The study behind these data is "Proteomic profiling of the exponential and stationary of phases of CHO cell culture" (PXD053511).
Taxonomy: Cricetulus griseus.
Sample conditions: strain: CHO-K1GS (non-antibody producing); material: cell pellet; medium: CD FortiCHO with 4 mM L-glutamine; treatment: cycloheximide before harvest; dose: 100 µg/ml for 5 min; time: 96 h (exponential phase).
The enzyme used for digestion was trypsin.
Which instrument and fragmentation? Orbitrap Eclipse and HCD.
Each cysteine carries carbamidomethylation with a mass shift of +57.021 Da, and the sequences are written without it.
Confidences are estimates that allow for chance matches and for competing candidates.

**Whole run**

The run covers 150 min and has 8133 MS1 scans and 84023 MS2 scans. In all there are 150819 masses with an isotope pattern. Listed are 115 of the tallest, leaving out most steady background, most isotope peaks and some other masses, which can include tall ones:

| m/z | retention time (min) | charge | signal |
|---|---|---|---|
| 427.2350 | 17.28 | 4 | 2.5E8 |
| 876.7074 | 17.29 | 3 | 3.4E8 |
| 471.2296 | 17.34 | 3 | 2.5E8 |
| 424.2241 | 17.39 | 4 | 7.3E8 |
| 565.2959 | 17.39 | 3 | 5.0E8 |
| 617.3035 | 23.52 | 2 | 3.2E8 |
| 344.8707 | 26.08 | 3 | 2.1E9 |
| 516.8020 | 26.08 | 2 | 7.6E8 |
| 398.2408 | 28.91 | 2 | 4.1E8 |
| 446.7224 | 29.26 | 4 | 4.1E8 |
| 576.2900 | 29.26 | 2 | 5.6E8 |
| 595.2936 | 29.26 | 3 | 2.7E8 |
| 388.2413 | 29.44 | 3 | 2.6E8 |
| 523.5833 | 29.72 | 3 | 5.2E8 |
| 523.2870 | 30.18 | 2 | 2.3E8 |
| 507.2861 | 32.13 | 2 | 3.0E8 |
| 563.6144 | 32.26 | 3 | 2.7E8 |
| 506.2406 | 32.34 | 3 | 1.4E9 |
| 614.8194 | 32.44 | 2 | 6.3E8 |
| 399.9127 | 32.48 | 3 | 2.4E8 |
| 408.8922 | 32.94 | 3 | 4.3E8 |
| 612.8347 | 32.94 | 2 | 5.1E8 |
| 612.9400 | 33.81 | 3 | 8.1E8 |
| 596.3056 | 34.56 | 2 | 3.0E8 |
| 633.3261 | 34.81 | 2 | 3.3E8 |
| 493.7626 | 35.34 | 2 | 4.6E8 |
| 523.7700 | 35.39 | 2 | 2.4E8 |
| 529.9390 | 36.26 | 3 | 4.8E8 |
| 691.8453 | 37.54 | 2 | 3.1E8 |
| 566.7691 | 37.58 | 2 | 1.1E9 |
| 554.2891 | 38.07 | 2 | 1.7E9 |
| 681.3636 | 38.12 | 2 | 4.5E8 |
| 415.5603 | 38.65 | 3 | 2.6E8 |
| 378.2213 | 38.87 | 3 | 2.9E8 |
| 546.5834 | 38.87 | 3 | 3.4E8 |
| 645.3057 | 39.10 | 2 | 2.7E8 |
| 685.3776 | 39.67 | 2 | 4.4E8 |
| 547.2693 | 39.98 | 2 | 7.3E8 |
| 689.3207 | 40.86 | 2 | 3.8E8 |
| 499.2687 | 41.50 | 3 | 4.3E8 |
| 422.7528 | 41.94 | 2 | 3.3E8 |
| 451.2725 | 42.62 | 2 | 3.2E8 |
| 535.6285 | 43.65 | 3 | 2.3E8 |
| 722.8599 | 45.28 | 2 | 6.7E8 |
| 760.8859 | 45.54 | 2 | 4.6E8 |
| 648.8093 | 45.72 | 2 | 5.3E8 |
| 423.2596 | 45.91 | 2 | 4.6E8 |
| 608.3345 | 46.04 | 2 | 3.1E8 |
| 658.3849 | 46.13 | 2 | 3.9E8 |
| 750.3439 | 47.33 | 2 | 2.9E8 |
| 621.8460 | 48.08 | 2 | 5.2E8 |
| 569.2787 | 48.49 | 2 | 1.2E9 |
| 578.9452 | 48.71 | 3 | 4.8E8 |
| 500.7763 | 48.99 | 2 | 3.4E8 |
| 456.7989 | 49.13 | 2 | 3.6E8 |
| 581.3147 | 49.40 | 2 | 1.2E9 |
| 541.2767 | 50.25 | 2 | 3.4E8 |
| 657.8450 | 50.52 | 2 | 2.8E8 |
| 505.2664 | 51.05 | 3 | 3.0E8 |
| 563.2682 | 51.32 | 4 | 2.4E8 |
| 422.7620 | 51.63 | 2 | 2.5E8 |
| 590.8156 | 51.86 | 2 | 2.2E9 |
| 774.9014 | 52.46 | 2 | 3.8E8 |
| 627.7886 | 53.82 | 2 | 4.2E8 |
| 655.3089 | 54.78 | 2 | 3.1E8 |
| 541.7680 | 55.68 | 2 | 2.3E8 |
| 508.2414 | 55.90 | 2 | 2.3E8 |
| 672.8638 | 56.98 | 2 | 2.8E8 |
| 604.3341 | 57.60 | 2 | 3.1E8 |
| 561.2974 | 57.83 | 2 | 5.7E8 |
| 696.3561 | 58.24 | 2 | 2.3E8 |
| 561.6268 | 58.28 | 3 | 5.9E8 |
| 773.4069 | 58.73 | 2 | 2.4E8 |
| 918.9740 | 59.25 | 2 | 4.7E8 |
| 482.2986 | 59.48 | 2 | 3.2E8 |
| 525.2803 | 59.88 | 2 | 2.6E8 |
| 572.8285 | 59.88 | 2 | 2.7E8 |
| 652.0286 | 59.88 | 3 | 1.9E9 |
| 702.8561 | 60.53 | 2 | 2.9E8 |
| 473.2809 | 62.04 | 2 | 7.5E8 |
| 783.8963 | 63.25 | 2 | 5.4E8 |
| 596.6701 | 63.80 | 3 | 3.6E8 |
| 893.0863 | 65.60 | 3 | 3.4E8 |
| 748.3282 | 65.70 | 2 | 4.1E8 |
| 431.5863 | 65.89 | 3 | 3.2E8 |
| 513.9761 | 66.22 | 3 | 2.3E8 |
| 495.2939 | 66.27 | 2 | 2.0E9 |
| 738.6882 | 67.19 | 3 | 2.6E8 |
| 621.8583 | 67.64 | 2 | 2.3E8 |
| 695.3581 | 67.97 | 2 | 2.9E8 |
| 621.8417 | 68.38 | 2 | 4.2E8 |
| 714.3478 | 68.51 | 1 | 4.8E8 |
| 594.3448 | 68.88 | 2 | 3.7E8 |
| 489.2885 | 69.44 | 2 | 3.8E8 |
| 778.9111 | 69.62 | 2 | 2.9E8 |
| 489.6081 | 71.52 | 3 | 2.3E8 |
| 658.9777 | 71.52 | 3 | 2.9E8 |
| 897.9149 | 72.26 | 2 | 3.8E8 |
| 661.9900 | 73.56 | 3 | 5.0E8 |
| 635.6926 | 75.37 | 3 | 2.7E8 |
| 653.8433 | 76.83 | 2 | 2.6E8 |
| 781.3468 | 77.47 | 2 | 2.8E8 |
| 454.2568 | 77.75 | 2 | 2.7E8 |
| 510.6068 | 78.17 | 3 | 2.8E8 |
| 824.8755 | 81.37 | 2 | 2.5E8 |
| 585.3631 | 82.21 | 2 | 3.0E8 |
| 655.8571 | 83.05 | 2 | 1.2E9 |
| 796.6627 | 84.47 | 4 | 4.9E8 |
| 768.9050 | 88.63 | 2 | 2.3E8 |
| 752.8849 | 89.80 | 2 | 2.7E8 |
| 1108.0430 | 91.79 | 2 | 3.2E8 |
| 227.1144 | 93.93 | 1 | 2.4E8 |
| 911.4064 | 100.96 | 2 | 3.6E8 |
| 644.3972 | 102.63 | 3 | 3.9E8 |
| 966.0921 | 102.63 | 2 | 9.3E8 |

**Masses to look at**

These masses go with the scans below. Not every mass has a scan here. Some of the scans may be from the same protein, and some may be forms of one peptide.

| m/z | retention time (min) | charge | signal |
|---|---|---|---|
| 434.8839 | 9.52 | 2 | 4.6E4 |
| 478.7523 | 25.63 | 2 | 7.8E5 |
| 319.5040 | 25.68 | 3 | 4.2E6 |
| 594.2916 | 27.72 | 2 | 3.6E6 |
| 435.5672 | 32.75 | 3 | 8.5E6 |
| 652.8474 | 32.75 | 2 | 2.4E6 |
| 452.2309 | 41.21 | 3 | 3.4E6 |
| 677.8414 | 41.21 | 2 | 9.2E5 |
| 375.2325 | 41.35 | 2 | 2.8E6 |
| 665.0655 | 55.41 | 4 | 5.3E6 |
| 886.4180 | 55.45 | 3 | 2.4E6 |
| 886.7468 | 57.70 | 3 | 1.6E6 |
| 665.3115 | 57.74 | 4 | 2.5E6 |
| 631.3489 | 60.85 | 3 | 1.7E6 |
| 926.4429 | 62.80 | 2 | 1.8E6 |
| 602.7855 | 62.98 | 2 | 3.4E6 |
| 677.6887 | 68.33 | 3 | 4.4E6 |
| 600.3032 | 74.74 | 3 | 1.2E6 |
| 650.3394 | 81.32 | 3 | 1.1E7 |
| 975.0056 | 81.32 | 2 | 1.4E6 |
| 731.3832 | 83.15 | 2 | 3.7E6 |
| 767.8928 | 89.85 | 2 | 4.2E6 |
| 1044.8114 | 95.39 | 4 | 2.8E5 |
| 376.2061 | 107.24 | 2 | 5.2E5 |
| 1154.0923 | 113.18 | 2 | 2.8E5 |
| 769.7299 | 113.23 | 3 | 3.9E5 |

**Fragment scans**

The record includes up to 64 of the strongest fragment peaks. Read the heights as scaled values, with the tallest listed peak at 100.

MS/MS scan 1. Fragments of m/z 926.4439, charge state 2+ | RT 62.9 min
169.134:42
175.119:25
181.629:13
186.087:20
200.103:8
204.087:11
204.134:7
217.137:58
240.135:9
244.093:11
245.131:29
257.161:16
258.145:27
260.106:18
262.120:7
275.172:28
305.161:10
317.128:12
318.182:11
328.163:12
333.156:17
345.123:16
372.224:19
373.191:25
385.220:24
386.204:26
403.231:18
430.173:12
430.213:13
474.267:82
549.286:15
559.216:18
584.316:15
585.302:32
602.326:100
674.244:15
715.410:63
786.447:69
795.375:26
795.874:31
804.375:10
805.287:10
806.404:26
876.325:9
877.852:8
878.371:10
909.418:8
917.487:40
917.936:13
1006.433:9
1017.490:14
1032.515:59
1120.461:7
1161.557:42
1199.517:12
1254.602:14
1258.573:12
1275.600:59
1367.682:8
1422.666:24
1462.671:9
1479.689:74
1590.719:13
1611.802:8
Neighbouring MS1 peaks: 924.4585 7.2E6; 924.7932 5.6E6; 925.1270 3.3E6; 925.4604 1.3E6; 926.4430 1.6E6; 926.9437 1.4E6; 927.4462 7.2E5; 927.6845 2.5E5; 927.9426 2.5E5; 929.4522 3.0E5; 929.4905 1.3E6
Ions assigned:
m/z 602.326: y(5)
m/z 474.267: y(4)
m/z 1479.689: y(13)
m/z 786.447: y(7)
m/z 715.410: y(6)
m/z 1275.600: y(11)
m/z 1032.515: y(9)
m/z 217.137: a(2)
m/z 1161.557: y(10)
m/z 917.487: y(8)
m/z 585.302: y(5)-NH3
m/z 795.874: y(14)-H2O²⁺ isotope
m/z 245.131: b(2)
m/z 275.172: y(2)
m/z 258.145: y(2)-NH3
m/z 386.204: y(3)-NH3
m/z 795.375: y(14)-H2O²⁺
m/z 373.191: b(3)
m/z 1422.666: y(12)
m/z 385.220: y(3)-H2O
m/z 186.087: int(QG)
m/z 260.106: int(MQ)
m/z 403.231: y(3)
m/z 333.156: int(QGF)
m/z 257.161: y(2)-H2O
m/z 430.213: b(4)
m/z 917.936: parent-NH3²⁺
m/z 1590.719: y(14)-NH3
m/z 328.163: int(QAQ)
m/z 1258.573: y(11)-NH3
m/z 317.128: int(MQG)
m/z 244.093: int(NE)
m/z 804.375: y(14)²⁺
m/z 1462.671: y(13)-NH3
m/z 200.103: int(QA)
m/z 262.120: int(FN)
Top candidate: LMQGFNEDMAIQAQQK
Confidence in the match: very high, 99%

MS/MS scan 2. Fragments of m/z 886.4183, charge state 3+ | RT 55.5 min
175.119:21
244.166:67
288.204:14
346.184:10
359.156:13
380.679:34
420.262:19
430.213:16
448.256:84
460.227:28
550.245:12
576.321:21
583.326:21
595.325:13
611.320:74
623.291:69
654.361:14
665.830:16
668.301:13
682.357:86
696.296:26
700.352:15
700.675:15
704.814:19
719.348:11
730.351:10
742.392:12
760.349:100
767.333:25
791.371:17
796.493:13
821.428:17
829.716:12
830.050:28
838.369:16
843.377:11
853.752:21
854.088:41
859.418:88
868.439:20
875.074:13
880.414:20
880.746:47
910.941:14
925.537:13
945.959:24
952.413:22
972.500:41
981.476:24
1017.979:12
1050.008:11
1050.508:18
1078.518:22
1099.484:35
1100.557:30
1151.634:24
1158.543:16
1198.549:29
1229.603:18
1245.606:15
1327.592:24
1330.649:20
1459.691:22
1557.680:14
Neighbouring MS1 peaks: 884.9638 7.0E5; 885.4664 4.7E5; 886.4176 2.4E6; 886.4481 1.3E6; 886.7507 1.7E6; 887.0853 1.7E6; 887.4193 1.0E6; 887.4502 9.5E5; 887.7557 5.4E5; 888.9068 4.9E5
Ions assigned:
m/z 760.349: y(6)
m/z 859.418: y(7)
m/z 623.291: y(5)
m/z 880.746: parent-NH3³⁺
m/z 972.500: y(8)
m/z 1099.484: b(11)
m/z 380.679: y(6)²⁺
m/z 1100.557: y(9)
m/z 1198.549: b(12)
m/z 460.227: y(4)
m/z 830.050: y(22)³⁺ isotope
m/z 696.296: b(7)
m/z 767.333: b(8)
m/z 981.476: y(17)²⁺
m/z 1327.592: b(13)
m/z 945.959: y(16)²⁺
m/z 1078.518: y(19)²⁺
m/z 952.413: b(10)
m/z 1459.691: y(12)
m/z 175.119: y(1)
m/z 1330.649: y(11)
m/z 880.414: parent-H2O³⁺
m/z 1050.508: y(18)²⁺ isotope
m/z 1229.603: y(10)
m/z 791.371: y(21)³⁺
m/z 665.830: y(11)²⁺
m/z 430.213: y(7)²⁺
m/z 838.369: b(9)
m/z 1557.680: b(15)
m/z 668.301: a(7)
m/z 359.156: int(TEQ)
m/z 550.245: b(11)²⁺
m/z 1017.979: b(19)²⁺
m/z 829.716: y(22)³⁺
m/z 1050.008: y(18)²⁺
m/z 843.377: b(16)²⁺
m/z 730.351: y(12)²⁺
m/z 346.184: y(3)
Top candidate: GIDSEGHAANFVETEQIVHYNGNR
Confidence in the match: very high, 99%

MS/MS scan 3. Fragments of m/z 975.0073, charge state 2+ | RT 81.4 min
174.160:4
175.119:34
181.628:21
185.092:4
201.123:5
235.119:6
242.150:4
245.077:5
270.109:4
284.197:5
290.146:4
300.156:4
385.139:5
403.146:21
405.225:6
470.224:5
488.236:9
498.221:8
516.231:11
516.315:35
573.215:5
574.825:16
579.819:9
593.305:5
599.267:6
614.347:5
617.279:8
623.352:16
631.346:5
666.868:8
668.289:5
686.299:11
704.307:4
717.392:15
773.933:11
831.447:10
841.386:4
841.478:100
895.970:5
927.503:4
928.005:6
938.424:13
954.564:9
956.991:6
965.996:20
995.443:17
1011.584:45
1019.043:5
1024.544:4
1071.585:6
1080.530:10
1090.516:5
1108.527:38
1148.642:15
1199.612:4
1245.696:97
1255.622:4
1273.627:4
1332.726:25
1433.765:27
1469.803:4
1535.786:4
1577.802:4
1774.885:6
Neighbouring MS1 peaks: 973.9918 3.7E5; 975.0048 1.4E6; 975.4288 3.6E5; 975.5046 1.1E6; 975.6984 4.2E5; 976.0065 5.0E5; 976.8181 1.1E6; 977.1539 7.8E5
Ions assigned:
m/z 841.478: y(7)
m/z 1245.696: y(11)
m/z 1011.584: y(9)
m/z 1108.527: b(11)
m/z 516.315: y(4)
m/z 175.119: y(1)
m/z 1433.765: y(13)
m/z 1332.726: y(12)
m/z 403.146: b(4)
m/z 965.996: parent-H2O²⁺
m/z 995.443: b(10)
m/z 623.352: y(11)²⁺
m/z 574.825: y(10)²⁺
m/z 1148.642: y(10)
m/z 717.392: y(13)²⁺
m/z 938.424: b(9)
m/z 516.231: b(5)
m/z 686.299: b(7)-H2O
m/z 773.933: y(14)²⁺
m/z 1080.530: a(11)
m/z 831.447: y(15)²⁺
m/z 954.564: y(8)
m/z 488.236: a(5)
m/z 666.868: y(12)²⁺
m/z 498.221: b(10)²⁺
m/z 617.279: b(6)
m/z 405.225: int(PHGI)
m/z 1774.885: b(17)
m/z 599.267: b(6)-H2O
m/z 235.119: int(PH)
m/z 1090.516: b(11)-H2O
m/z 385.139: b(4)-H2O
m/z 245.077: int(ED)
m/z 895.970: y(16)²⁺
m/z 614.347: y(11)-H2O²⁺
m/z 631.346: y(5)
m/z 270.109: b(3)-H2O
m/z 290.146: y(2)
m/z 704.307: b(7)
m/z 185.092: int(SP)
Top candidate: GTEDITSPHGIPLDLLDR
Confidence in the match: very high, 99%

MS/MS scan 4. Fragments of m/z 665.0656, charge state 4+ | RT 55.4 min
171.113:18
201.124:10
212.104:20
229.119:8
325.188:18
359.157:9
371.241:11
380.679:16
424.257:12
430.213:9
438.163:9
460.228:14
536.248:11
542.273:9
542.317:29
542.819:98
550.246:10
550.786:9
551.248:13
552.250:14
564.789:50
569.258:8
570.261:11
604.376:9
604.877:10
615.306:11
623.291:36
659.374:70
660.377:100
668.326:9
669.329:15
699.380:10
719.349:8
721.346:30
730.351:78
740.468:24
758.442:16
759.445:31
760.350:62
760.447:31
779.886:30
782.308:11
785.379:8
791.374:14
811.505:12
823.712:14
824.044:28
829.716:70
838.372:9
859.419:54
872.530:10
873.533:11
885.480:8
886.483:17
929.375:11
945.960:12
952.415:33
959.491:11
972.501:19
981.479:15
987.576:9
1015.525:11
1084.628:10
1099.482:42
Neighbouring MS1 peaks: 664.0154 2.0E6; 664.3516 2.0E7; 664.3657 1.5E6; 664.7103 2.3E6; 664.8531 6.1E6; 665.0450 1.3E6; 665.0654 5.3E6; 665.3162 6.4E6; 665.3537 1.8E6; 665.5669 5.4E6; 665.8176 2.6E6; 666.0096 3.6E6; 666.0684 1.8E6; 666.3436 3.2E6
Same neutral mass as scan 2, at another charge and at about the same time. Recurring here: scan 2's y(7), y(7)²⁺, y(8), y(12)²⁺, y(16)²⁺, y(17)²⁺, y(21)³⁺ and y(22)³⁺.
Ions assigned:
m/z 730.351: y(12)²⁺
m/z 829.716: y(22)³⁺
m/z 760.350: y(6)
m/z 859.419: y(7)
m/z 1099.482: b(11)
m/z 623.291: y(5)
m/z 952.415: b(10)
m/z 721.346: y(12)-H2O²⁺
m/z 779.886: y(13)²⁺
m/z 972.501: y(8)
m/z 171.113: b(2)
m/z 380.679: y(6)²⁺
m/z 981.479: y(17)²⁺
m/z 791.374: y(21)³⁺
m/z 460.228: y(4)
m/z 945.960: y(16)²⁺
m/z 615.306: y(10)²⁺
m/z 201.124: int(ID-CO)
m/z 550.246: b(11)²⁺
m/z 550.786: y(9)²⁺
m/z 542.273: y(9)-NH3²⁺
m/z 430.213: y(7)²⁺
m/z 838.372: b(9)
m/z 359.157: int(TEQ)
m/z 719.349: y(19)³⁺
m/z 229.119: int(ID)
Top candidate: GIDSEGHAANFVETEQIVHYNGNR
Confidence in the match: very high, 99%
Probable second peptide in the scan: EDPNLVPSITNK/2 at m/z 663.85, with b(5) 569.258, y(6) 659.374, b(6) 668.326, y(7) 758.442

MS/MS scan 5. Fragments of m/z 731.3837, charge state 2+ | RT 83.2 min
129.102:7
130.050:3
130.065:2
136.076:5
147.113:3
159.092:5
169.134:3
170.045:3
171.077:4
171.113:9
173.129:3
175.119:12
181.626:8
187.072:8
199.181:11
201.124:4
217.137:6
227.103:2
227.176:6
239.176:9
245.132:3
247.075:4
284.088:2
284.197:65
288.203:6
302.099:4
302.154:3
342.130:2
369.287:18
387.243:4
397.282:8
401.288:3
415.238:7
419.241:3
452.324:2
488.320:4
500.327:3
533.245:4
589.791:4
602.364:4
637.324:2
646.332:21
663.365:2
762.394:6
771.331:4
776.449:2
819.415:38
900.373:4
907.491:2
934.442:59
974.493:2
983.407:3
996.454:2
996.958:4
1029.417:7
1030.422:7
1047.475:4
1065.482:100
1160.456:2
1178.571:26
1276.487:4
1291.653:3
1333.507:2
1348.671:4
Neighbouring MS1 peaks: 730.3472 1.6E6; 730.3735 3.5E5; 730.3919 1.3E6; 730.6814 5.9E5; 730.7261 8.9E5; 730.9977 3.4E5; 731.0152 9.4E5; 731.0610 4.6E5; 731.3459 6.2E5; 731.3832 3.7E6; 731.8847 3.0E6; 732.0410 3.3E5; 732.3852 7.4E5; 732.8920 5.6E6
Ions assigned:
m/z 1065.482: y(9)
m/z 284.197: b(3)
m/z 934.442: y(8)
m/z 819.415: y(7)
m/z 1178.571: y(10)
m/z 646.332: y(11)²⁺
m/z 369.287: a(4)
m/z 175.119: y(1)
m/z 199.181: int(LI-CO)
m/z 171.113: b(2)
m/z 397.282: b(4)
m/z 415.238: int(GLIM)
m/z 762.394: y(6)
m/z 227.176: int(LI)
m/z 288.203: y(2)
m/z 217.137: int(IM-CO)
m/z 488.320: y(4)
m/z 589.791: y(10)²⁺
m/z 602.364: y(5)
m/z 1348.671: y(12)
m/z 201.124: int(SL)
m/z 533.245: y(9)²⁺
m/z 247.075: int(MD)
m/z 1047.475: y(9)-H2O
m/z 245.132: int(IM)
m/z 173.129: int(SL-CO)
m/z 1291.653: y(11)
m/z 401.288: y(3)
m/z 637.324: y(11)-H2O²⁺
Top candidate: LGLIMDGCNSLLR
Confidence in the match: very high, 99%

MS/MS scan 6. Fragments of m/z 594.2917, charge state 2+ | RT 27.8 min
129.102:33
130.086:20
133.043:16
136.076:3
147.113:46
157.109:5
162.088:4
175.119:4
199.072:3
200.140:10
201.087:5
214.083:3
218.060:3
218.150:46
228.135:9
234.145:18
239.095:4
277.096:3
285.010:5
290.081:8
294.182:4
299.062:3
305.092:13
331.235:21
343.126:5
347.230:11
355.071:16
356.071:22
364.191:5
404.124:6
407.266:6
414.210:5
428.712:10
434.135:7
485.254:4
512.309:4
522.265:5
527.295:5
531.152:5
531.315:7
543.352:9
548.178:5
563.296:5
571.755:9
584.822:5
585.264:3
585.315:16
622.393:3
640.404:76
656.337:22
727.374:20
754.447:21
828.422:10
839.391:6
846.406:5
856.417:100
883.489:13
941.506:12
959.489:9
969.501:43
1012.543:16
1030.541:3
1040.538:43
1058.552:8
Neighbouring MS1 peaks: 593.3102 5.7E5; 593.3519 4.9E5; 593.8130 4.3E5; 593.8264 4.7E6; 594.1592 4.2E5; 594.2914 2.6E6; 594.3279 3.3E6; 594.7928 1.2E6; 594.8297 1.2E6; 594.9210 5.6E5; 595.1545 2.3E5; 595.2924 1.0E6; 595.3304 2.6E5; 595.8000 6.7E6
Ions assigned:
m/z 640.404: y(6)
m/z 147.113: y(1)
m/z 129.102: y(1)-H2O
m/z 754.447: y(7)
m/z 130.086: y(1)-NH3
m/z 234.145: y(2)
m/z 133.043: immonium C(cam)
m/z 305.092: b(3)
m/z 883.489: y(8)
m/z 347.230: y(3)
m/z 543.352: y(5)
m/z 434.135: b(4)
m/z 407.266: int(PPVI)
m/z 404.124: int(CEN)
m/z 548.178: b(5)
m/z 522.265: y(9)²⁺
m/z 531.152: b(5)-NH3
m/z 294.182: int(PPV)
m/z 277.096: a(3)
m/z 622.393: y(6)-H2O
Top candidate: SGCENPPVISK
Confidence in the match: very high, 99%
Probable second peptide in the scan: RQELEAELAK/2 at m/z 593.83, with y(2) 218.150, y(3) 331.235, b(3) 414.210, b(4) 527.295, y(5) 531.315, b(5) 656.337, b(6) 727.374, b(7) 856.417, b(8) 969.501, y(9) 1030.541, b(9) 1040.538

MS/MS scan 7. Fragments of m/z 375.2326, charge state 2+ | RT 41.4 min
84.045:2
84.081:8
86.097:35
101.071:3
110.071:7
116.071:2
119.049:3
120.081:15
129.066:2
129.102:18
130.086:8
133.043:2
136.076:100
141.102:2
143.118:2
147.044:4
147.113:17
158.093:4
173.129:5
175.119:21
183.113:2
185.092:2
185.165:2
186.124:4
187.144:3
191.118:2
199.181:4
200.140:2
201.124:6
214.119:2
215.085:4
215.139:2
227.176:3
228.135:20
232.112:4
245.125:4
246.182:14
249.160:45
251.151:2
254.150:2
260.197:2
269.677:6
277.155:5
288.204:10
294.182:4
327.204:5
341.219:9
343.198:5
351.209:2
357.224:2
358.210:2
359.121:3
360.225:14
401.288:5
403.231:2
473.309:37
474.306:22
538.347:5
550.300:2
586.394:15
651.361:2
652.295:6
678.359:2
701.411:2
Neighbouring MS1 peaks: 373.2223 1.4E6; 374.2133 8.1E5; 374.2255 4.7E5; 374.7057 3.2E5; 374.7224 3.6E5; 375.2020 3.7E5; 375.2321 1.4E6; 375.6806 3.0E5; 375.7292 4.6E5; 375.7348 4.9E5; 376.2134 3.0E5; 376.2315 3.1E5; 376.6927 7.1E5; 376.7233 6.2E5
Ions assigned:
m/z 136.076: immonium Y
m/z 249.160: a(2)
m/z 473.309: y(5)
m/z 86.097: immonium L/I
m/z 129.102: y(1)-H2O
m/z 147.113: y(1)
m/z 586.394: y(6)
m/z 360.225: y(4)
m/z 130.086: y(1)-NH3
m/z 84.081: immonium K-NH3
m/z 277.155: b(2)
m/z 343.198: y(4)-NH3
m/z 327.204: int(IGVG)
m/z 199.181: int(II-CO)
m/z 186.124: y(2)-H2O
m/z 227.176: int(II)
m/z 214.119: int(GVG)
Top candidate: YIIGVGK
Confidence in the match: high, 90%

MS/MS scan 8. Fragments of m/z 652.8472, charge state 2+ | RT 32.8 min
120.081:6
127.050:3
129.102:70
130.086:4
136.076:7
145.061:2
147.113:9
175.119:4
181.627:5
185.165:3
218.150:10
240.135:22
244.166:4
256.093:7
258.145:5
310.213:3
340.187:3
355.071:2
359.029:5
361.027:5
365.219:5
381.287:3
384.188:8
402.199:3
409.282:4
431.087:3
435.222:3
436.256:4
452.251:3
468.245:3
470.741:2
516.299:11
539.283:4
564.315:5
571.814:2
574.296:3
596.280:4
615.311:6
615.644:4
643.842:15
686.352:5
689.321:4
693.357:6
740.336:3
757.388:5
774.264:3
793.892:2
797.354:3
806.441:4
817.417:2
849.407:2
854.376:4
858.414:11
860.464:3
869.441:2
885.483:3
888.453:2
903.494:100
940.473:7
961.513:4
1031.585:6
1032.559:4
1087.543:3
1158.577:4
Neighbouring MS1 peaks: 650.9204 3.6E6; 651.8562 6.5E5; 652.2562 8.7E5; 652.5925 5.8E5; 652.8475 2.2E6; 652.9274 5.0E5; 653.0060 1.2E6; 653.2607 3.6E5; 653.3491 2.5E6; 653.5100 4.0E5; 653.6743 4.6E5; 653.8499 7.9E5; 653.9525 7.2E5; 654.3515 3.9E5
Ions assigned:
m/z 903.494: y(8)
m/z 129.102: y(1)-H2O
m/z 240.135: int(EK-H2O)
m/z 643.842: parent-H2O²⁺
m/z 516.299: y(9)²⁺
m/z 218.150: y(2)
m/z 147.113: y(1)
m/z 384.188: b(4)-H2O
m/z 256.093: b(3)-H2O
m/z 940.473: b(9)
m/z 120.081: immonium F
m/z 693.357: y(6)
m/z 1031.585: y(9)
m/z 365.219: y(3)
m/z 564.315: y(5)
m/z 686.352: int(PLEQAF)
m/z 258.145: int(EK)
m/z 539.283: int(PLEQA)
m/z 130.086: y(1)-NH3
m/z 1158.577: b(11)
m/z 806.441: y(7)
m/z 436.256: y(4)
m/z 885.483: y(8)-H2O
m/z 452.251: y(8)²⁺
m/z 1087.543: b(10)
m/z 127.050: b(2)-H2O
m/z 340.187: int(PLE)
m/z 468.245: int(PLEQ)
m/z 435.222: b(8)²⁺
m/z 402.199: b(4)
m/z 869.441: b(8)
m/z 470.741: b(9)²⁺
m/z 571.814: y(10)-H2O²⁺
m/z 145.061: b(2)
Top candidate: GSEKPLEQAFAK
Confidence in the match: very high, 99%
Probable second peptide in the scan: LKEQQLEEAAKDQEAAR/3 at m/z 653.01, with y(1) 175.119, y(5) 574.296, y(6) 689.321, y(7) 817.417, y(8) 888.453

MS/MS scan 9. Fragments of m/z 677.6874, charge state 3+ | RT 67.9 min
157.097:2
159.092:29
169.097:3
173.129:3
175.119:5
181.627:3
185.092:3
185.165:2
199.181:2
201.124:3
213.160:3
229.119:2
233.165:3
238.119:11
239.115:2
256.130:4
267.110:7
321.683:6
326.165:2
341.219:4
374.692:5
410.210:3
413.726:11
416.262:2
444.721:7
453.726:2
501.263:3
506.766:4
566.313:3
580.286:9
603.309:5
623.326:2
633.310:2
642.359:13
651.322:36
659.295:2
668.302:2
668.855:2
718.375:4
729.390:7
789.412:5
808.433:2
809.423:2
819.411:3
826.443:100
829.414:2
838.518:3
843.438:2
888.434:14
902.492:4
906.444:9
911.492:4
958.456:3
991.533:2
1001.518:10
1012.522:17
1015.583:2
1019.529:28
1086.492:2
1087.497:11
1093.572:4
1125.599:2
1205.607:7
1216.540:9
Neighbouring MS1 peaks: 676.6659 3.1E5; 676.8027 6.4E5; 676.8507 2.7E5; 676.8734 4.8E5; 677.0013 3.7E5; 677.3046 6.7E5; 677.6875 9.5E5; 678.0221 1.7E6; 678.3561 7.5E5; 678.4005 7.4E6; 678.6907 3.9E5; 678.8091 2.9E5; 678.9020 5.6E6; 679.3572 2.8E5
Ions assigned:
m/z 826.443: y(7)
m/z 651.322: b(8)
m/z 159.092: immonium W
m/z 1019.529: b(12)
m/z 1012.522: y(8)
m/z 888.434: b(11)-H2O
m/z 642.359: y(5)
m/z 238.119: int(PAS-H2O)
m/z 413.726: y(7)²⁺
m/z 1001.518: b(12)-H2O
m/z 580.286: b(7)
m/z 906.444: b(11)
m/z 1205.607: b(13)
m/z 729.390: y(6)
m/z 444.721: b(11)-H2O²⁺
m/z 321.683: y(5)²⁺
m/z 603.309: b(13)²⁺
m/z 175.119: y(1)
m/z 374.692: b(9)²⁺
m/z 506.766: y(8)²⁺
m/z 256.130: int(PAS)
m/z 819.411: b(10)
m/z 201.124: int(SL)
m/z 501.263: b(12)-H2O²⁺
m/z 173.129: int(SL-CO)
m/z 410.210: b(10)²⁺
m/z 169.097: int(AP)
m/z 185.092: int(PS)
m/z 808.433: y(7)-H2O
m/z 326.165: b(8)²⁺
m/z 991.533: a(12)
m/z 157.097: int(GV)
m/z 453.726: b(11)²⁺
m/z 1125.599: y(9)
m/z 633.310: b(8)-H2O
m/z 809.423: y(7)-NH3
m/z 623.326: a(8)
m/z 416.262: y(3)
Top candidate: HGAASGVAPASLWPSPEQLR
Confidence in the match: very high, 99%
Probable second peptide in the scan: IVQLLAGVADQTK/2 at m/z 678.40, with b(2) 213.160, b(3) 341.219, y(7) 718.375, y(8) 789.412, y(9) 902.492, y(10) 1015.583

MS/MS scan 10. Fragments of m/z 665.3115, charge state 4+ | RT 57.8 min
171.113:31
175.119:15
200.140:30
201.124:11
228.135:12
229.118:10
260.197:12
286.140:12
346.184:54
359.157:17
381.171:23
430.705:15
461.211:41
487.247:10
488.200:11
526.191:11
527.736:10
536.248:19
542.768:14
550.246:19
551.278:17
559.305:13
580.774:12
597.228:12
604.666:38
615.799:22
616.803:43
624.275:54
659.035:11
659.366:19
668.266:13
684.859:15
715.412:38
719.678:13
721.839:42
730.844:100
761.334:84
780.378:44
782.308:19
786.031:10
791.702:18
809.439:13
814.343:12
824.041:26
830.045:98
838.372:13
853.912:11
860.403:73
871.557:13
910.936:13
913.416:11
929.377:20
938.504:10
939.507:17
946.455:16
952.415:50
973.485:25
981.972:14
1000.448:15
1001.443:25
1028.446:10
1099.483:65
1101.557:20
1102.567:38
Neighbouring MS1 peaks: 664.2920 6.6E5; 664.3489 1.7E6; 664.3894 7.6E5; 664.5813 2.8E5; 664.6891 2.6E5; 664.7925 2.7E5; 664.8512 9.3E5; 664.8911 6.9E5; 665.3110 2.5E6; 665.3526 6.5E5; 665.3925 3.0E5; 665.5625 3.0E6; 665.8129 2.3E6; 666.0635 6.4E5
Compared with scan 4, this peptide measures about 0.98 Da heavier. Recurring here: scan 4's b(2), b(9), b(10), b(11) and b(11)²⁺. Shifted by that mass, divided by the ion's charge: scan 4's y(4) to 461.211, y(5) to 624.275, y(6) to 761.334, y(6)²⁺ to 381.171, y(7) to 860.403.
Ions assigned:
m/z 730.844: y(12)²⁺
m/z 830.045: y(22)³⁺
m/z 761.334: y(6)
m/z 860.403: y(7)
m/z 1099.483: b(11)
m/z 624.275: y(5)
m/z 346.184: y(3)
m/z 952.415: b(10)
m/z 780.378: y(13)²⁺
m/z 721.839: y(12)-H2O²⁺
m/z 461.211: y(4)
m/z 171.113: b(2)
m/z 973.485: y(8)
m/z 381.171: y(6)²⁺
m/z 615.799: y(10)²⁺
m/z 550.246: b(11)²⁺
m/z 791.702: y(21)³⁺
m/z 359.157: int(TEQ)
m/z 551.278: y(9)²⁺
m/z 946.455: y(16)²⁺
m/z 430.705: y(7)²⁺
m/z 175.119: y(1)
m/z 981.972: y(17)²⁺
m/z 542.768: y(9)-NH3²⁺
m/z 838.372: b(9)
m/z 719.678: y(19)³⁺
m/z 910.936: y(15)²⁺
m/z 286.140: b(3)
m/z 201.124: int(ID-CO)
m/z 853.912: y(14)²⁺
m/z 488.200: int(ETEQ)
m/z 229.118: int(ID)
m/z 487.247: y(8)²⁺
Top candidate: GIDSEGHAANFVETEQIVHYN(deam)GNR
Confidence in the match: very high, 98%

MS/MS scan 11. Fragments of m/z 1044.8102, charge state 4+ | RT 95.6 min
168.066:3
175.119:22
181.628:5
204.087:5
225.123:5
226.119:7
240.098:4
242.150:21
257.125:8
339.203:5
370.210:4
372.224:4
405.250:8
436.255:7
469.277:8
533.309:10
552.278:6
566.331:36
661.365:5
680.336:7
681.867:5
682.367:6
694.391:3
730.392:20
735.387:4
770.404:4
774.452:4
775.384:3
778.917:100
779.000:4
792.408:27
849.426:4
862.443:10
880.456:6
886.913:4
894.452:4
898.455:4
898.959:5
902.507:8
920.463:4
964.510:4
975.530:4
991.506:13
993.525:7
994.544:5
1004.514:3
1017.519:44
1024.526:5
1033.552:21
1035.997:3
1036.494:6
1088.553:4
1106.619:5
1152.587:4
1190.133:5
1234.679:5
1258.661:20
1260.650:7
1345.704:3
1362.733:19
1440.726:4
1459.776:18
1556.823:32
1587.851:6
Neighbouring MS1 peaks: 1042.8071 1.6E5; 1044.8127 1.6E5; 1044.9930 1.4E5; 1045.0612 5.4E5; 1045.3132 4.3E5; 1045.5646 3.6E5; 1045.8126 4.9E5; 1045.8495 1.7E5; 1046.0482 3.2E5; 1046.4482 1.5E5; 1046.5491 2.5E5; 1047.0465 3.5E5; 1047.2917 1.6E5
Ions assigned:
m/z 778.917: y(14)²⁺
m/z 566.331: y(5)
m/z 1556.823: y(14)
m/z 242.150: b(2)
m/z 1033.552: b(9)
m/z 1258.661: b(11)
m/z 730.392: y(13)²⁺
m/z 1362.733: y(12)
m/z 1459.776: y(13)
m/z 533.309: b(5)
m/z 257.125: int(QQ)
m/z 469.277: y(4)
m/z 902.507: b(8)
m/z 405.250: int(PPPL)
m/z 680.336: int(PPTQQQ)
m/z 226.119: int(QP)
m/z 436.255: b(4)
m/z 552.278: int(PPTQQ)
m/z 682.367: y(12)²⁺ isotope
m/z 661.365: int(PPPLQQ)
m/z 681.867: y(12)²⁺
m/z 1024.526: y(9)
m/z 339.203: b(3)
m/z 898.959: y(16)-NH3²⁺ isotope
m/z 225.123: b(2)-NH3
m/z 770.404: y(14)-NH3²⁺
m/z 370.210: int(LQQ)
m/z 372.224: y(3)
m/z 898.455: y(16)-NH3²⁺
m/z 1152.587: y(10)
m/z 774.452: b(7)
m/z 1345.704: y(12)-NH3
m/z 694.391: y(6)
Top candidate: LQPPPLQQMPQPPTQQQVTILQQPPPLQAMQQPPPQK
Confidence in the match: high, 90%

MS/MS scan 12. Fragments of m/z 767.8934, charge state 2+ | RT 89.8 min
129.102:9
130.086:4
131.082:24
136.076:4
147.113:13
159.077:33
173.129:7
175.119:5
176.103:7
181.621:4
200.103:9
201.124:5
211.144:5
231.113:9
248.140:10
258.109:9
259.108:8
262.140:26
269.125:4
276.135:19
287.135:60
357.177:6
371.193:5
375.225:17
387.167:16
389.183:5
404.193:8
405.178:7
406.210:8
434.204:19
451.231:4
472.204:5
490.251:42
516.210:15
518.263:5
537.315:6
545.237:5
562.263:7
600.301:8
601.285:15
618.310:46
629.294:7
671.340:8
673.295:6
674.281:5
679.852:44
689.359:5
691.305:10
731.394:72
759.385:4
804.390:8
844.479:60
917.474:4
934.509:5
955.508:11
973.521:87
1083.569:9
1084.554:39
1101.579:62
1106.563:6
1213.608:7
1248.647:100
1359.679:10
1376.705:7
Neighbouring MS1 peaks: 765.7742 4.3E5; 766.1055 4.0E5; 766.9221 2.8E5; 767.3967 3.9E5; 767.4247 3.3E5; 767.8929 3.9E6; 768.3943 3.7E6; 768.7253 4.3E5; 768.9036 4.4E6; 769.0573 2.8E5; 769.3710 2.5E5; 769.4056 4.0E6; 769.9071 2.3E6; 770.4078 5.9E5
Ions assigned:
m/z 1248.647: y(10)
m/z 973.521: y(8)
m/z 731.394: y(6)
m/z 1101.579: y(9)
m/z 287.135: b(3)
m/z 844.479: y(7)
m/z 618.310: y(5)
m/z 679.852: y(11)-H2O²⁺
m/z 490.251: y(4)
m/z 1084.554: y(9)-NH3
m/z 159.077: b(2)
m/z 262.140: y(2)
m/z 131.082: a(2)
m/z 276.135: int(QF)
m/z 434.204: b(4)
m/z 375.225: y(3)
m/z 387.167: int(FQE-H2O)
m/z 601.285: y(5)-NH3
m/z 147.113: y(1)
m/z 955.508: y(8)-H2O
m/z 248.140: int(QF-CO)
m/z 1359.679: y(11)-NH3
m/z 691.305: b(6)
m/z 1083.569: y(9)-H2O
m/z 129.102: y(1)-H2O
m/z 200.103: int(AQ)
m/z 258.109: int(QE)
m/z 406.210: a(4)
m/z 804.390: b(7)
m/z 600.301: y(5)-H2O
m/z 404.193: int(QFQ)
m/z 562.263: b(5)
m/z 1376.705: y(11)
m/z 405.178: int(FQE)
m/z 673.295: b(6)-H2O
m/z 357.177: int(LQD)
m/z 545.237: b(5)-NH3
m/z 472.204: int(QDLD)
m/z 371.193: int(QEL)
m/z 674.281: b(6)-NH3
m/z 518.263: int(FQEL)
m/z 269.125: b(3)-H2O
m/z 917.474: b(8)
m/z 759.385: parent-NH3²⁺
m/z 130.086: y(1)-NH3
Top candidate: SAQFQELLQDLDK
Confidence in the match: very high, 99%

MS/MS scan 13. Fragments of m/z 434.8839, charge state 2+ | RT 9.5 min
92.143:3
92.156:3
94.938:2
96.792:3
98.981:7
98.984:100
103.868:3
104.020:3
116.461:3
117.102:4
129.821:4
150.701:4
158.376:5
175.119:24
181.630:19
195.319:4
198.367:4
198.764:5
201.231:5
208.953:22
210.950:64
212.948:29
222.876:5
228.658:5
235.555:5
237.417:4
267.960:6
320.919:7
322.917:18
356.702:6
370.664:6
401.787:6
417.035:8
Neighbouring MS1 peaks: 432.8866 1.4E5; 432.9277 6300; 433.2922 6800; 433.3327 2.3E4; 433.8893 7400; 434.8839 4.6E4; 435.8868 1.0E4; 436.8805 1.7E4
Ions assigned: none made
Top candidate: unknown

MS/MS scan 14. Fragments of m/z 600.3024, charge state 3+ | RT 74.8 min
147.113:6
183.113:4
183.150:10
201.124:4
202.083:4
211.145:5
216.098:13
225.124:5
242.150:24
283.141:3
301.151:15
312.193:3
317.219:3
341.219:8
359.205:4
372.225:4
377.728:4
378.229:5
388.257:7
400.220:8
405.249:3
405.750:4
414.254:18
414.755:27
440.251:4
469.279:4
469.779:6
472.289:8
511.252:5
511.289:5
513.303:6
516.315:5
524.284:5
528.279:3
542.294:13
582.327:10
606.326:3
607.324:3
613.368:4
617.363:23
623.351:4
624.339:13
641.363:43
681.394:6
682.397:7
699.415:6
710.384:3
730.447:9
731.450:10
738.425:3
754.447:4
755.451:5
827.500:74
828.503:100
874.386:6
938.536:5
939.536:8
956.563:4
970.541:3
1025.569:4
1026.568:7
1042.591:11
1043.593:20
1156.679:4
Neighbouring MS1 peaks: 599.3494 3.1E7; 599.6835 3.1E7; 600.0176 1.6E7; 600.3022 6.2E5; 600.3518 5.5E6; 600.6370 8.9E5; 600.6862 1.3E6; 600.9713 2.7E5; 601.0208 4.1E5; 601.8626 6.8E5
Ions assigned:
m/z 472.289: y(4)
m/z 682.397: y(6)-NH3
m/z 699.415: y(6)
m/z 681.394: y(6)-H2O
m/z 874.386: b(8)
m/z 359.205: y(3)
Top candidate: SPGPHWPDPENLLSPR
Confidence in the match: high, 90%
Probable second peptide in the scan: LQVSNVLSQPLTQAAVK/3 at m/z 599.35, with y(1) 147.113, b(2) 242.150, y(3) 317.219, b(3) 341.219, y(4) 388.257, y(5) 516.315, b(5) 542.294, y(6) 617.363, b(6) 641.363, y(7) 730.447, b(7) 754.447, y(8) 827.500, y(10) 1042.591

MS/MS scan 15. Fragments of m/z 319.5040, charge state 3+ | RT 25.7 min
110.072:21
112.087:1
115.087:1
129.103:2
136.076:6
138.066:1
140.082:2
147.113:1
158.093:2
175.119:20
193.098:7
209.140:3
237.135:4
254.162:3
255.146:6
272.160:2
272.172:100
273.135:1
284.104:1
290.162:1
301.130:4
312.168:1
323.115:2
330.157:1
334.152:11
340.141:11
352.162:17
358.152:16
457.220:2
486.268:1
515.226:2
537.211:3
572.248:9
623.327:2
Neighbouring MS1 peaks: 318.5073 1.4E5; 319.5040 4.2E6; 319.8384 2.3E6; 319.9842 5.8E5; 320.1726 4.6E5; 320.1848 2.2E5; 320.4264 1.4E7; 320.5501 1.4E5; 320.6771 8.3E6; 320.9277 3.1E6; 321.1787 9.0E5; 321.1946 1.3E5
Ions assigned:
m/z 272.172: y(2)
m/z 110.072: immonium H
m/z 175.119: y(1)
m/z 352.162: int(HVD)
m/z 358.152: int(GYH)
m/z 255.146: y(2)-NH3
m/z 136.076: immonium Y
m/z 237.135: int(HV)
m/z 301.130: int(YH)
m/z 254.162: y(2)-H2O
m/z 209.140: int(HV-CO)
m/z 158.093: y(1)-NH3
m/z 457.220: int(GYHV)
m/z 623.327: y(5)
m/z 515.226: int(YHVD)
m/z 112.087: immonium R-NH3
m/z 486.268: y(4)
m/z 312.168: y(5)²⁺
m/z 273.135: int(YH-CO)
Top candidate: LGYHVDPR
Confidence in the match: very high, 99%

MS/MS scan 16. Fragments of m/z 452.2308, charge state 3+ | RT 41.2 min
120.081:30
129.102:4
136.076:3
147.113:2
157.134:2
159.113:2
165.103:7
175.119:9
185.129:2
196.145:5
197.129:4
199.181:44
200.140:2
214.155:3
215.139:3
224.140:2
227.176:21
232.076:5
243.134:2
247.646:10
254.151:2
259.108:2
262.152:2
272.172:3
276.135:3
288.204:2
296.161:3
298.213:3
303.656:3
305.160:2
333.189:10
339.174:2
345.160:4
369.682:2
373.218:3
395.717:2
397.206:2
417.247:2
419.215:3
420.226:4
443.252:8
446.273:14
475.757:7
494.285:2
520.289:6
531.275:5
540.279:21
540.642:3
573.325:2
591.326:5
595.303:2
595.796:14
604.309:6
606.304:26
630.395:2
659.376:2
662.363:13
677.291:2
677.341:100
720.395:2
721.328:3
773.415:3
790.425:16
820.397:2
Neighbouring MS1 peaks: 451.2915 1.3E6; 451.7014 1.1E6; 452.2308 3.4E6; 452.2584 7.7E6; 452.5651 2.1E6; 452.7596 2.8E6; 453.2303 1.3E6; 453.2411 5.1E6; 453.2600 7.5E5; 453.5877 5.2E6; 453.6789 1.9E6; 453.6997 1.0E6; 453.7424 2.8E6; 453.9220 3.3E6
Ions assigned:
m/z 120.081: immonium F
m/z 540.279: y(8)²⁺
m/z 595.796: y(9)-NH3²⁺
m/z 247.646: y(3)²⁺
m/z 175.119: y(1)
m/z 475.757: y(7)²⁺
m/z 604.309: y(9)²⁺
m/z 531.275: y(8)-H2O²⁺
m/z 419.215: y(6)²⁺
m/z 276.135: b(2)
m/z 721.328: y(5)-NH3
m/z 136.076: immonium Y
m/z 259.108: b(2)-NH3
m/z 595.303: y(9)-H2O²⁺
m/z 820.397: y(6)-NH3
m/z 369.682: y(5)²⁺
m/z 494.285: y(3)
m/z 305.160: y(4)²⁺
Top candidate: FQELVEDYRR
Confidence in the match: very high, 99%

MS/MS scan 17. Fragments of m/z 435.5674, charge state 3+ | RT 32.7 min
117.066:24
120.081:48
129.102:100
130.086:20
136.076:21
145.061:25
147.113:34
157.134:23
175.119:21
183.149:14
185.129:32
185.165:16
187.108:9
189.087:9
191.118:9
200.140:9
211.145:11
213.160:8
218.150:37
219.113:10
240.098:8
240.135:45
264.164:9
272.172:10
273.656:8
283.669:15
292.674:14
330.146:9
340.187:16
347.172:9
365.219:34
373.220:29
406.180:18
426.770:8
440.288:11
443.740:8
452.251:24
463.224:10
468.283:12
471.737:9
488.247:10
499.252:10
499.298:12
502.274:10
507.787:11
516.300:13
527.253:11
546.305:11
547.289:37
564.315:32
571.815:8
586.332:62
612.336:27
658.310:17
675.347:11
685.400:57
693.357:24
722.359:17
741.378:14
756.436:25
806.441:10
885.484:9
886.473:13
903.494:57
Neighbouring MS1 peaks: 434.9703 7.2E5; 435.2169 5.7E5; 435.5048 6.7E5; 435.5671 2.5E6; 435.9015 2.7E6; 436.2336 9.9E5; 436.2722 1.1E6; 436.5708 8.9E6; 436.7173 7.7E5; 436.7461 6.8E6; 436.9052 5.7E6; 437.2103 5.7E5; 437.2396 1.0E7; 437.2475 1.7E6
The same neutral mass as scan 8, in a different charge state and at about the same time. Shared peaks include that scan's y(2), y(3), y(5), y(6), y(7), y(8), y(8)²⁺ and y(9)²⁺.
Ions assigned:
m/z 129.102: y(1)-H2O
m/z 903.494: y(8)
m/z 120.081: immonium F
m/z 547.289: y(5)-NH3
m/z 218.150: y(2)
m/z 147.113: y(1)
m/z 365.219: y(3)
m/z 564.315: y(5)
m/z 612.336: b(6)
m/z 145.061: b(2)
m/z 452.251: y(8)²⁺
m/z 693.357: y(6)
m/z 117.066: a(2)
m/z 130.086: y(1)-NH3
m/z 340.187: int(PLE)
m/z 741.378: b(7)
m/z 183.149: int(PL-CO)
m/z 516.300: y(9)²⁺
m/z 886.473: y(8)-NH3
m/z 468.283: int(EKPL)
m/z 507.787: y(9)-NH3²⁺
m/z 675.347: y(6)-H2O
m/z 211.145: int(PL)
m/z 499.252: b(5)
m/z 219.113: int(AF)
m/z 806.441: y(7)
m/z 885.484: y(8)-H2O
m/z 347.172: int(QAF)
m/z 200.140: y(2)-H2O
m/z 191.118: int(AF-CO)
m/z 443.740: y(8)-NH3²⁺
m/z 571.815: y(10)-H2O²⁺
Top candidate: GSEKPLEQAFAK
Confidence in the match: very high, 99%
Probable second peptide in the scan: LAVSQVPR/2 at m/z 435.26, with y(1) 175.119, b(2) 185.129, y(2) 272.172, y(4) 499.298, y(5) 586.332, y(6) 685.400, y(7) 756.436

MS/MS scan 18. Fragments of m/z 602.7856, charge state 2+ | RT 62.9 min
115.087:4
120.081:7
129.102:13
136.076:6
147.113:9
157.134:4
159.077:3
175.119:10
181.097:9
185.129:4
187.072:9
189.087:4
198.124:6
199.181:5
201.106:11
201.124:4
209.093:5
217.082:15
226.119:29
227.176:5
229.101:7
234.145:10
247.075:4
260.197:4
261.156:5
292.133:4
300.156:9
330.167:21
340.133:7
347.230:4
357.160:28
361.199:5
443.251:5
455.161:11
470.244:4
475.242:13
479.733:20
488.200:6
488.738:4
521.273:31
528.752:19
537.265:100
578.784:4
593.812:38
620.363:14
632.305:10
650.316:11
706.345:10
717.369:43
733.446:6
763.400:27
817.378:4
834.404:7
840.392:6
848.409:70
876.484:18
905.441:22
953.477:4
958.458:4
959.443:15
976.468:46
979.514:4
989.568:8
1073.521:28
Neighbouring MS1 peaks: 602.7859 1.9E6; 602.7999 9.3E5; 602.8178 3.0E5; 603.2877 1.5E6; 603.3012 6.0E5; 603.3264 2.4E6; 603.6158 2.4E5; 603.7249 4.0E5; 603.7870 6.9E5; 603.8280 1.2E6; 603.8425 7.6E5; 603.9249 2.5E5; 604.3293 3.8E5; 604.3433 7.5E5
Ions assigned:
m/z 537.265: y(8)²⁺
m/z 848.409: y(6)
m/z 976.468: y(7)
m/z 717.369: y(5)
m/z 226.119: int(PQ)
m/z 1073.521: y(8)
m/z 357.160: b(3)
m/z 479.733: y(7)-H2O²⁺
m/z 528.752: y(8)-NH3²⁺
m/z 959.443: y(7)-NH3
m/z 475.242: y(3)
m/z 201.106: a(2)
m/z 175.119: y(1)
m/z 229.101: b(2)
m/z 340.133: b(3)-NH3
m/z 198.124: int(PQ-CO)
m/z 488.200: b(4)
m/z 361.199: y(2)
m/z 488.738: y(7)²⁺
m/z 470.244: int(PQMI)
m/z 958.458: y(7)-H2O
Top candidate: MPQMIENWR
Confidence in the match: very high, 99%
Probable second peptide in the scan: TDLLLEPYNK/2 at m/z 603.33, with y(1) 147.113, b(2) 217.082, y(2) 261.156, b(3) 330.167, b(4) 443.251, y(4) 521.273, y(5) 650.316, y(6) 763.400, y(7) 876.484, y(8) 989.568

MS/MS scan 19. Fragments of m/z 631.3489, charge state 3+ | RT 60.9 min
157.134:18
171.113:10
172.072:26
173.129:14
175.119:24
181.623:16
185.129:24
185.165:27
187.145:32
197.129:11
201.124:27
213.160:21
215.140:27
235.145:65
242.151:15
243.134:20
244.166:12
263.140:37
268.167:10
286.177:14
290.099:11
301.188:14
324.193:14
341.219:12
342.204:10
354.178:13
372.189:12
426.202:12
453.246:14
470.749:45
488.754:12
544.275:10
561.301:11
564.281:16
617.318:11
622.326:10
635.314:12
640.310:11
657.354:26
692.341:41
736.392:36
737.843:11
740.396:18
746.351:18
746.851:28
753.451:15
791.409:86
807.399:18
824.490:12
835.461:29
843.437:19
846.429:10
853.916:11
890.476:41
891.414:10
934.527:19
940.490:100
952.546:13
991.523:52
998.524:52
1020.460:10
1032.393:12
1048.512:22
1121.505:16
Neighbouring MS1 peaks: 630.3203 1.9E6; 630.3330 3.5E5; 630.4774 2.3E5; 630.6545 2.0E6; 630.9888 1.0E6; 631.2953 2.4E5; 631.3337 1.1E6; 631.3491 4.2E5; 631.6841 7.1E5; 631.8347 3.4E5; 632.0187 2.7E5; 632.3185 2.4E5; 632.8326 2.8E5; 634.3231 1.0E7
Ions assigned:
m/z 940.490: y(8)
m/z 470.749: y(8)²⁺
m/z 185.165: a(2)
m/z 657.354: y(6)
m/z 213.160: b(2)
m/z 843.437: y(7)
m/z 753.451: b(7)
m/z 301.188: y(3)
m/z 952.546: b(9)
m/z 244.166: y(2)
m/z 824.490: b(8)
m/z 640.310: int(PWLQD)
m/z 544.275: y(5)
Top candidate: VLKPTVDAQPWLQDGPK
Confidence in the match: very high, 99%
Probable second peptide in the scan: GNVTVVMESIGR/2 at m/z 631.33, with b(2) 172.072, y(1) 175.119, b(4) 372.189, y(5) 561.301, y(6) 692.341, y(7) 791.409, y(8) 890.476, y(9) 991.523

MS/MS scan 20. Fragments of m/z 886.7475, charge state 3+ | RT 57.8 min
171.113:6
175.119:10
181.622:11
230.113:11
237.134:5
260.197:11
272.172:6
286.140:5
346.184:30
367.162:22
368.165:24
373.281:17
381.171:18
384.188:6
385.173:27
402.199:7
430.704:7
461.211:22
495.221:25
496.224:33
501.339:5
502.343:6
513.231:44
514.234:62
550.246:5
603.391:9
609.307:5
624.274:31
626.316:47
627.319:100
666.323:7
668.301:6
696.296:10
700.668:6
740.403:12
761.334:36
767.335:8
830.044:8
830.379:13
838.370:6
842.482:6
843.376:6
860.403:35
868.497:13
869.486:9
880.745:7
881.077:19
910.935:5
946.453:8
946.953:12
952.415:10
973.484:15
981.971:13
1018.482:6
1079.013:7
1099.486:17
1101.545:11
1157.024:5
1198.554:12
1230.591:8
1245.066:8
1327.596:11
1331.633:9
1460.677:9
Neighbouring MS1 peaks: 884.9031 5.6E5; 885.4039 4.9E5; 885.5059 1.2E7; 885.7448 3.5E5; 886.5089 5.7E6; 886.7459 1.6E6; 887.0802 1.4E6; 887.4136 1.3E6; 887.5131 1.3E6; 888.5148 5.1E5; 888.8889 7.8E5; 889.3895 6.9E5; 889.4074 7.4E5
The same neutral mass as scan 10, at another charge and at about the same time. Shared peaks include that scan's y(6)²⁺, y(7), y(7)²⁺, y(8), y(15)²⁺, y(16)²⁺, y(17)²⁺ and y(22)³⁺.
Ions assigned:
m/z 761.334: y(6)
m/z 860.403: y(7)
m/z 624.274: y(5)
m/z 346.184: y(3)
m/z 461.211: y(4)
m/z 881.077: parent-NH3³⁺
m/z 381.171: y(6)²⁺
m/z 1099.486: b(11)
m/z 973.484: y(8)
m/z 981.971: y(17)²⁺
m/z 830.379: y(22)³⁺ isotope
m/z 1198.554: b(12)
m/z 946.953: y(16)²⁺ isotope
m/z 1101.545: y(9)
m/z 1327.596: b(13)
m/z 175.119: y(1)
m/z 696.296: b(7)
m/z 952.415: b(10)
m/z 1331.633: y(11)
m/z 1460.677: y(12)
m/z 767.335: b(8)
m/z 946.453: y(16)²⁺
m/z 1230.591: y(10)
m/z 830.044: y(22)³⁺
m/z 880.745: parent-H2O³⁺
m/z 430.704: y(7)²⁺
m/z 666.323: y(11)²⁺
m/z 1079.013: y(19)²⁺
m/z 838.370: b(9)
m/z 171.113: b(2)
m/z 843.376: b(16)²⁺
m/z 668.301: a(7)
m/z 237.134: int(VH)
m/z 286.140: b(3)
m/z 550.246: b(11)²⁺
m/z 910.935: y(15)²⁺
m/z 1157.024: b(21)²⁺
Top candidate: GIDSEGHAANFVETEQIVHYN(deam)GNR
Confidence in the match: very high, 99%

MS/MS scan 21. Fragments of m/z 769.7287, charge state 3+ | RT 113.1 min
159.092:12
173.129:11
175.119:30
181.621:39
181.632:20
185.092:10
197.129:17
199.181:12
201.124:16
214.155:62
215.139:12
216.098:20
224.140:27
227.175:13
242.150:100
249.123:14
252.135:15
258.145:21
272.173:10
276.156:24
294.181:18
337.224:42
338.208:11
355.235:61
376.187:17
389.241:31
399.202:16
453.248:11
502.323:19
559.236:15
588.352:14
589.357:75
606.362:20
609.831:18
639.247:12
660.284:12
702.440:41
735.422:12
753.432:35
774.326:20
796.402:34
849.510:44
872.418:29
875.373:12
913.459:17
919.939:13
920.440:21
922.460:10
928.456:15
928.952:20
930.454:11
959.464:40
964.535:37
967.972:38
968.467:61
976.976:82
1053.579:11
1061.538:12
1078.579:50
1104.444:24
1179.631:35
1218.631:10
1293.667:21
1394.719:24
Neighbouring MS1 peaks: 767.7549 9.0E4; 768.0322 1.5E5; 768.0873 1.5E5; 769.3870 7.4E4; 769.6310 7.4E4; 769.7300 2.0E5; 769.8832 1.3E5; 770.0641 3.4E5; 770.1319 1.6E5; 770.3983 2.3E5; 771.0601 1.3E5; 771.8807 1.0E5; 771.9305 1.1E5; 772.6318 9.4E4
Ions assigned:
m/z 242.150: b(2)
m/z 976.976: y(17)²⁺
m/z 589.357: y(5)
m/z 214.155: a(2)
m/z 968.467: y(17)-NH3²⁺
m/z 355.235: b(3)
m/z 1078.579: y(9)
m/z 849.510: y(7)
m/z 337.224: b(3)-H2O
m/z 702.440: y(6)
m/z 967.972: y(17)-H2O²⁺
m/z 964.535: y(8)
m/z 753.432: b(7)
m/z 1179.631: y(10)
m/z 389.241: y(3)
m/z 224.140: b(2)-H2O
m/z 276.156: y(2)
m/z 1394.719: y(12)
m/z 1293.667: y(11)
m/z 920.440: y(16)-NH3²⁺ isotope
m/z 258.145: y(2)-H2O
m/z 928.952: y(16)²⁺ isotope
m/z 216.098: int(TN)
m/z 606.362: b(6)
m/z 502.323: y(4)
m/z 376.187: int(DFL)
m/z 913.459: b(8)
m/z 399.202: int(PPGF)
m/z 201.124: int(LS)
m/z 559.236: int(PPGFC)
m/z 252.135: int(PPG)
m/z 928.456: y(16)²⁺
m/z 588.352: b(6)-H2O
m/z 227.175: int(II)
m/z 919.939: y(16)-NH3²⁺
m/z 199.181: int(II-CO)
m/z 660.284: int(PPGFCT)
m/z 735.422: b(7)-H2O
m/z 173.129: int(LS-CO)
m/z 338.208: b(3)-NH3
Top candidate: QIIPPGFCTNTNDFLSLLEK
Confidence in the match: very high, 99%

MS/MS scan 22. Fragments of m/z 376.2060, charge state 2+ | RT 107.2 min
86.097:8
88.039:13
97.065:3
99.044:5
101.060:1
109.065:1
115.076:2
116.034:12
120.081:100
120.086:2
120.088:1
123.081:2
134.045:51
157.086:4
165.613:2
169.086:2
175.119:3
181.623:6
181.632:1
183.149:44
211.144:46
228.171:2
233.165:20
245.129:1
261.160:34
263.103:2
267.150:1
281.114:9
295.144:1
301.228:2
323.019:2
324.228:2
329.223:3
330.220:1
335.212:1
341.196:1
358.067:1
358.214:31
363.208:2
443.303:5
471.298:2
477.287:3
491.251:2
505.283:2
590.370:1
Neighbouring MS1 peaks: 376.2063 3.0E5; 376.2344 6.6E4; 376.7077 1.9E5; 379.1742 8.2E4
Ions assigned: none made
Top candidate: unassigned

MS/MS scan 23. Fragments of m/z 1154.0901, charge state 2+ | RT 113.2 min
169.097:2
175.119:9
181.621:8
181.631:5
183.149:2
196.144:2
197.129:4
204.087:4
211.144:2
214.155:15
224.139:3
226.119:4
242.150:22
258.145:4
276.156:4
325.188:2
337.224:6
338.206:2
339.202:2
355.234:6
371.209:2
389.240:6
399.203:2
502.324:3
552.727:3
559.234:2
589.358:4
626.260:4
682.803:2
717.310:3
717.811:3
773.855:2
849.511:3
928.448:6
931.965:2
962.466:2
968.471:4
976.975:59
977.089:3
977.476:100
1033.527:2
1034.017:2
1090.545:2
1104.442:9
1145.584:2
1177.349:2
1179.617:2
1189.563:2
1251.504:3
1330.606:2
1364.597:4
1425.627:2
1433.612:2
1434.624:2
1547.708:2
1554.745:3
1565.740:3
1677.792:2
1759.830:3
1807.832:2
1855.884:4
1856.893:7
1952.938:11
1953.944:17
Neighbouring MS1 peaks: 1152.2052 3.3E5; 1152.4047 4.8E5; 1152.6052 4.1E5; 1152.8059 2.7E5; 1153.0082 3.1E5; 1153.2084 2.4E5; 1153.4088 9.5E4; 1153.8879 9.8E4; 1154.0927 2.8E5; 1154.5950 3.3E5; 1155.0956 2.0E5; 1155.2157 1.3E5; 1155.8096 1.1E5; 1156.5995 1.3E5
The same neutral mass as scan 21, at another charge and at about the same time. Shared peaks include scan 21's y(2), y(3), y(4), y(5), y(7), y(10), y(16)²⁺ and y(17)²⁺.
Ions assigned:
m/z 977.476: y(17)²⁺ isotope
m/z 976.975: y(17)²⁺
m/z 242.150: b(2)
m/z 1953.944: y(17) isotope
m/z 214.155: a(2)
m/z 1952.938: y(17)
m/z 1856.893: y(16) isotope
m/z 355.234: b(3)
m/z 389.240: y(3)
m/z 928.448: y(16)²⁺
m/z 337.224: b(3)-H2O
m/z 589.358: y(5)
m/z 1855.884: y(16)
m/z 258.145: y(2)-H2O
m/z 276.156: y(2)
m/z 968.471: y(17)-NH3²⁺
m/z 502.324: y(4)
m/z 849.511: y(7)
m/z 1554.745: y(13)
m/z 224.139: b(2)-H2O
m/z 399.203: int(PPGF)
m/z 183.149: int(IP-CO)
m/z 1179.617: y(10)
m/z 1145.584: parent-NH3²⁺
m/z 338.206: b(3)-NH3
m/z 559.234: int(PPGFC)
m/z 1033.527: y(18)²⁺
m/z 211.144: int(IP)
Top candidate: QIIPPGFCTNTNDFLSLLEK
Confidence in the match: very high, 99%

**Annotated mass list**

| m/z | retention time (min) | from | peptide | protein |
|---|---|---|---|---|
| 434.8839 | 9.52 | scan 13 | unlabelled | - |
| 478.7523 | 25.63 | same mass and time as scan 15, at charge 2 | LGYHVDPR | Gadd45gip1 |
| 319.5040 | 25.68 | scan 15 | LGYHVDPR | Gadd45gip1 |
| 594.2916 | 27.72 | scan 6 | SGCENPPVISK | Tox4 |
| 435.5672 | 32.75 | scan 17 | GSEKPLEQAFAK | LIM domain-containing protein 1 (A0A061I149) |
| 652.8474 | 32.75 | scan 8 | GSEKPLEQAFAK | LIM domain-containing protein 1 (A0A061I149) |
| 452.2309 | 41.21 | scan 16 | FQELVEDYRR | Hat1 |
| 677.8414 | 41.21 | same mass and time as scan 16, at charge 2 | FQELVEDYRR | Hat1 |
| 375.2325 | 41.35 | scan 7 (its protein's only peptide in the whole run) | YIIGVGK | Integrin alpha-L (A0A061IDX3) (rests on one peptide) |
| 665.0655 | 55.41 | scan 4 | GIDSEGHAANFVETEQIVHYNGNR | LIM domain-containing protein 1 (A0A061I149) |
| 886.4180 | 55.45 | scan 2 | GIDSEGHAANFVETEQIVHYNGNR | LIM domain-containing protein 1 (A0A061I149) |
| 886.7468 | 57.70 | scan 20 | GIDSEGHAANFVETEQIVHYN(deam)GNR | LIM domain-containing protein 1 (A0A061I149) |
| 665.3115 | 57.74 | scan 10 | GIDSEGHAANFVETEQIVHYN(deam)GNR | LIM domain-containing protein 1 (A0A061I149) |
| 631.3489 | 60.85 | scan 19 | VLKPTVDAQPWLQDGPK | LIM domain-containing protein 1 (A0A061I149) |
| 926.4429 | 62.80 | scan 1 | LMQGFNEDMAIQAQQK | Hat1 |
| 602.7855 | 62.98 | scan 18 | MPQMIENWR | Gadd45gip1 |
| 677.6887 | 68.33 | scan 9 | HGAASGVAPASLWPSPEQLR | Gadd45gip1 |
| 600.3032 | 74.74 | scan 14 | SPGPHWPDPENLLSPR | Gadd45gip1 |
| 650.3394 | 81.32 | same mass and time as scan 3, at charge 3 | GTEDITSPHGIPLDLLDR | Ruvbl1 |
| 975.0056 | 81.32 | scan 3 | GTEDITSPHGIPLDLLDR | Ruvbl1 |
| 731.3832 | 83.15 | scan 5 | LGLIMDGCNSLLR | LIM domain-containing protein 1 (A0A061I149) |
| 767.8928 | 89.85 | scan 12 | SAQFQELLQDLDK | Gadd45gip1 |
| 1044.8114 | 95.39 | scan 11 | LQPPPLQQMPQPPTQQQVTILQQPPPLQAMQQPPPQK | Tox4 |
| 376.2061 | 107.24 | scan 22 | unlabelled | - |
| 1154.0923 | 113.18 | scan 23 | QIIPPGFCTNTNDFLSLLEK | Hat1 |
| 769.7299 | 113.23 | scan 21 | QIIPPGFCTNTNDFLSLLEK | Hat1 |

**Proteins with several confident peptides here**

- Scans 1, 16, 21 and 23: 3 peptides of Histone acetyltransferase type B catalytic subunit (Hat1, A0A8C2LIU2). These scans cover residues 113-132, 305-320 and 402-411 of its 419 residues.
- Scans 2, 4, 5, 8, 10, 17, 19 and 20: 4 peptides of LIM domain-containing protein 1 (H671_4g13220, A0A061I149). These scans cover residues 317-333, 868-891, 966-977 and 1122-1134 of its 1241 residues.
- Scans 6 and 11: 2 peptides of TOX high mobility group box family member 4 (Tox4, A0A9J7HE97). These scans cover residues 443-479 and 575-585 of its 621 residues.
- Scans 9, 12, 14, 15 and 18: 5 peptides of Large ribosomal subunit protein mL64 (Gadd45gip1, G3HCY3). These scans cover residues 34-49, 64-83, 128-136 and 164-184 of its 222 residues.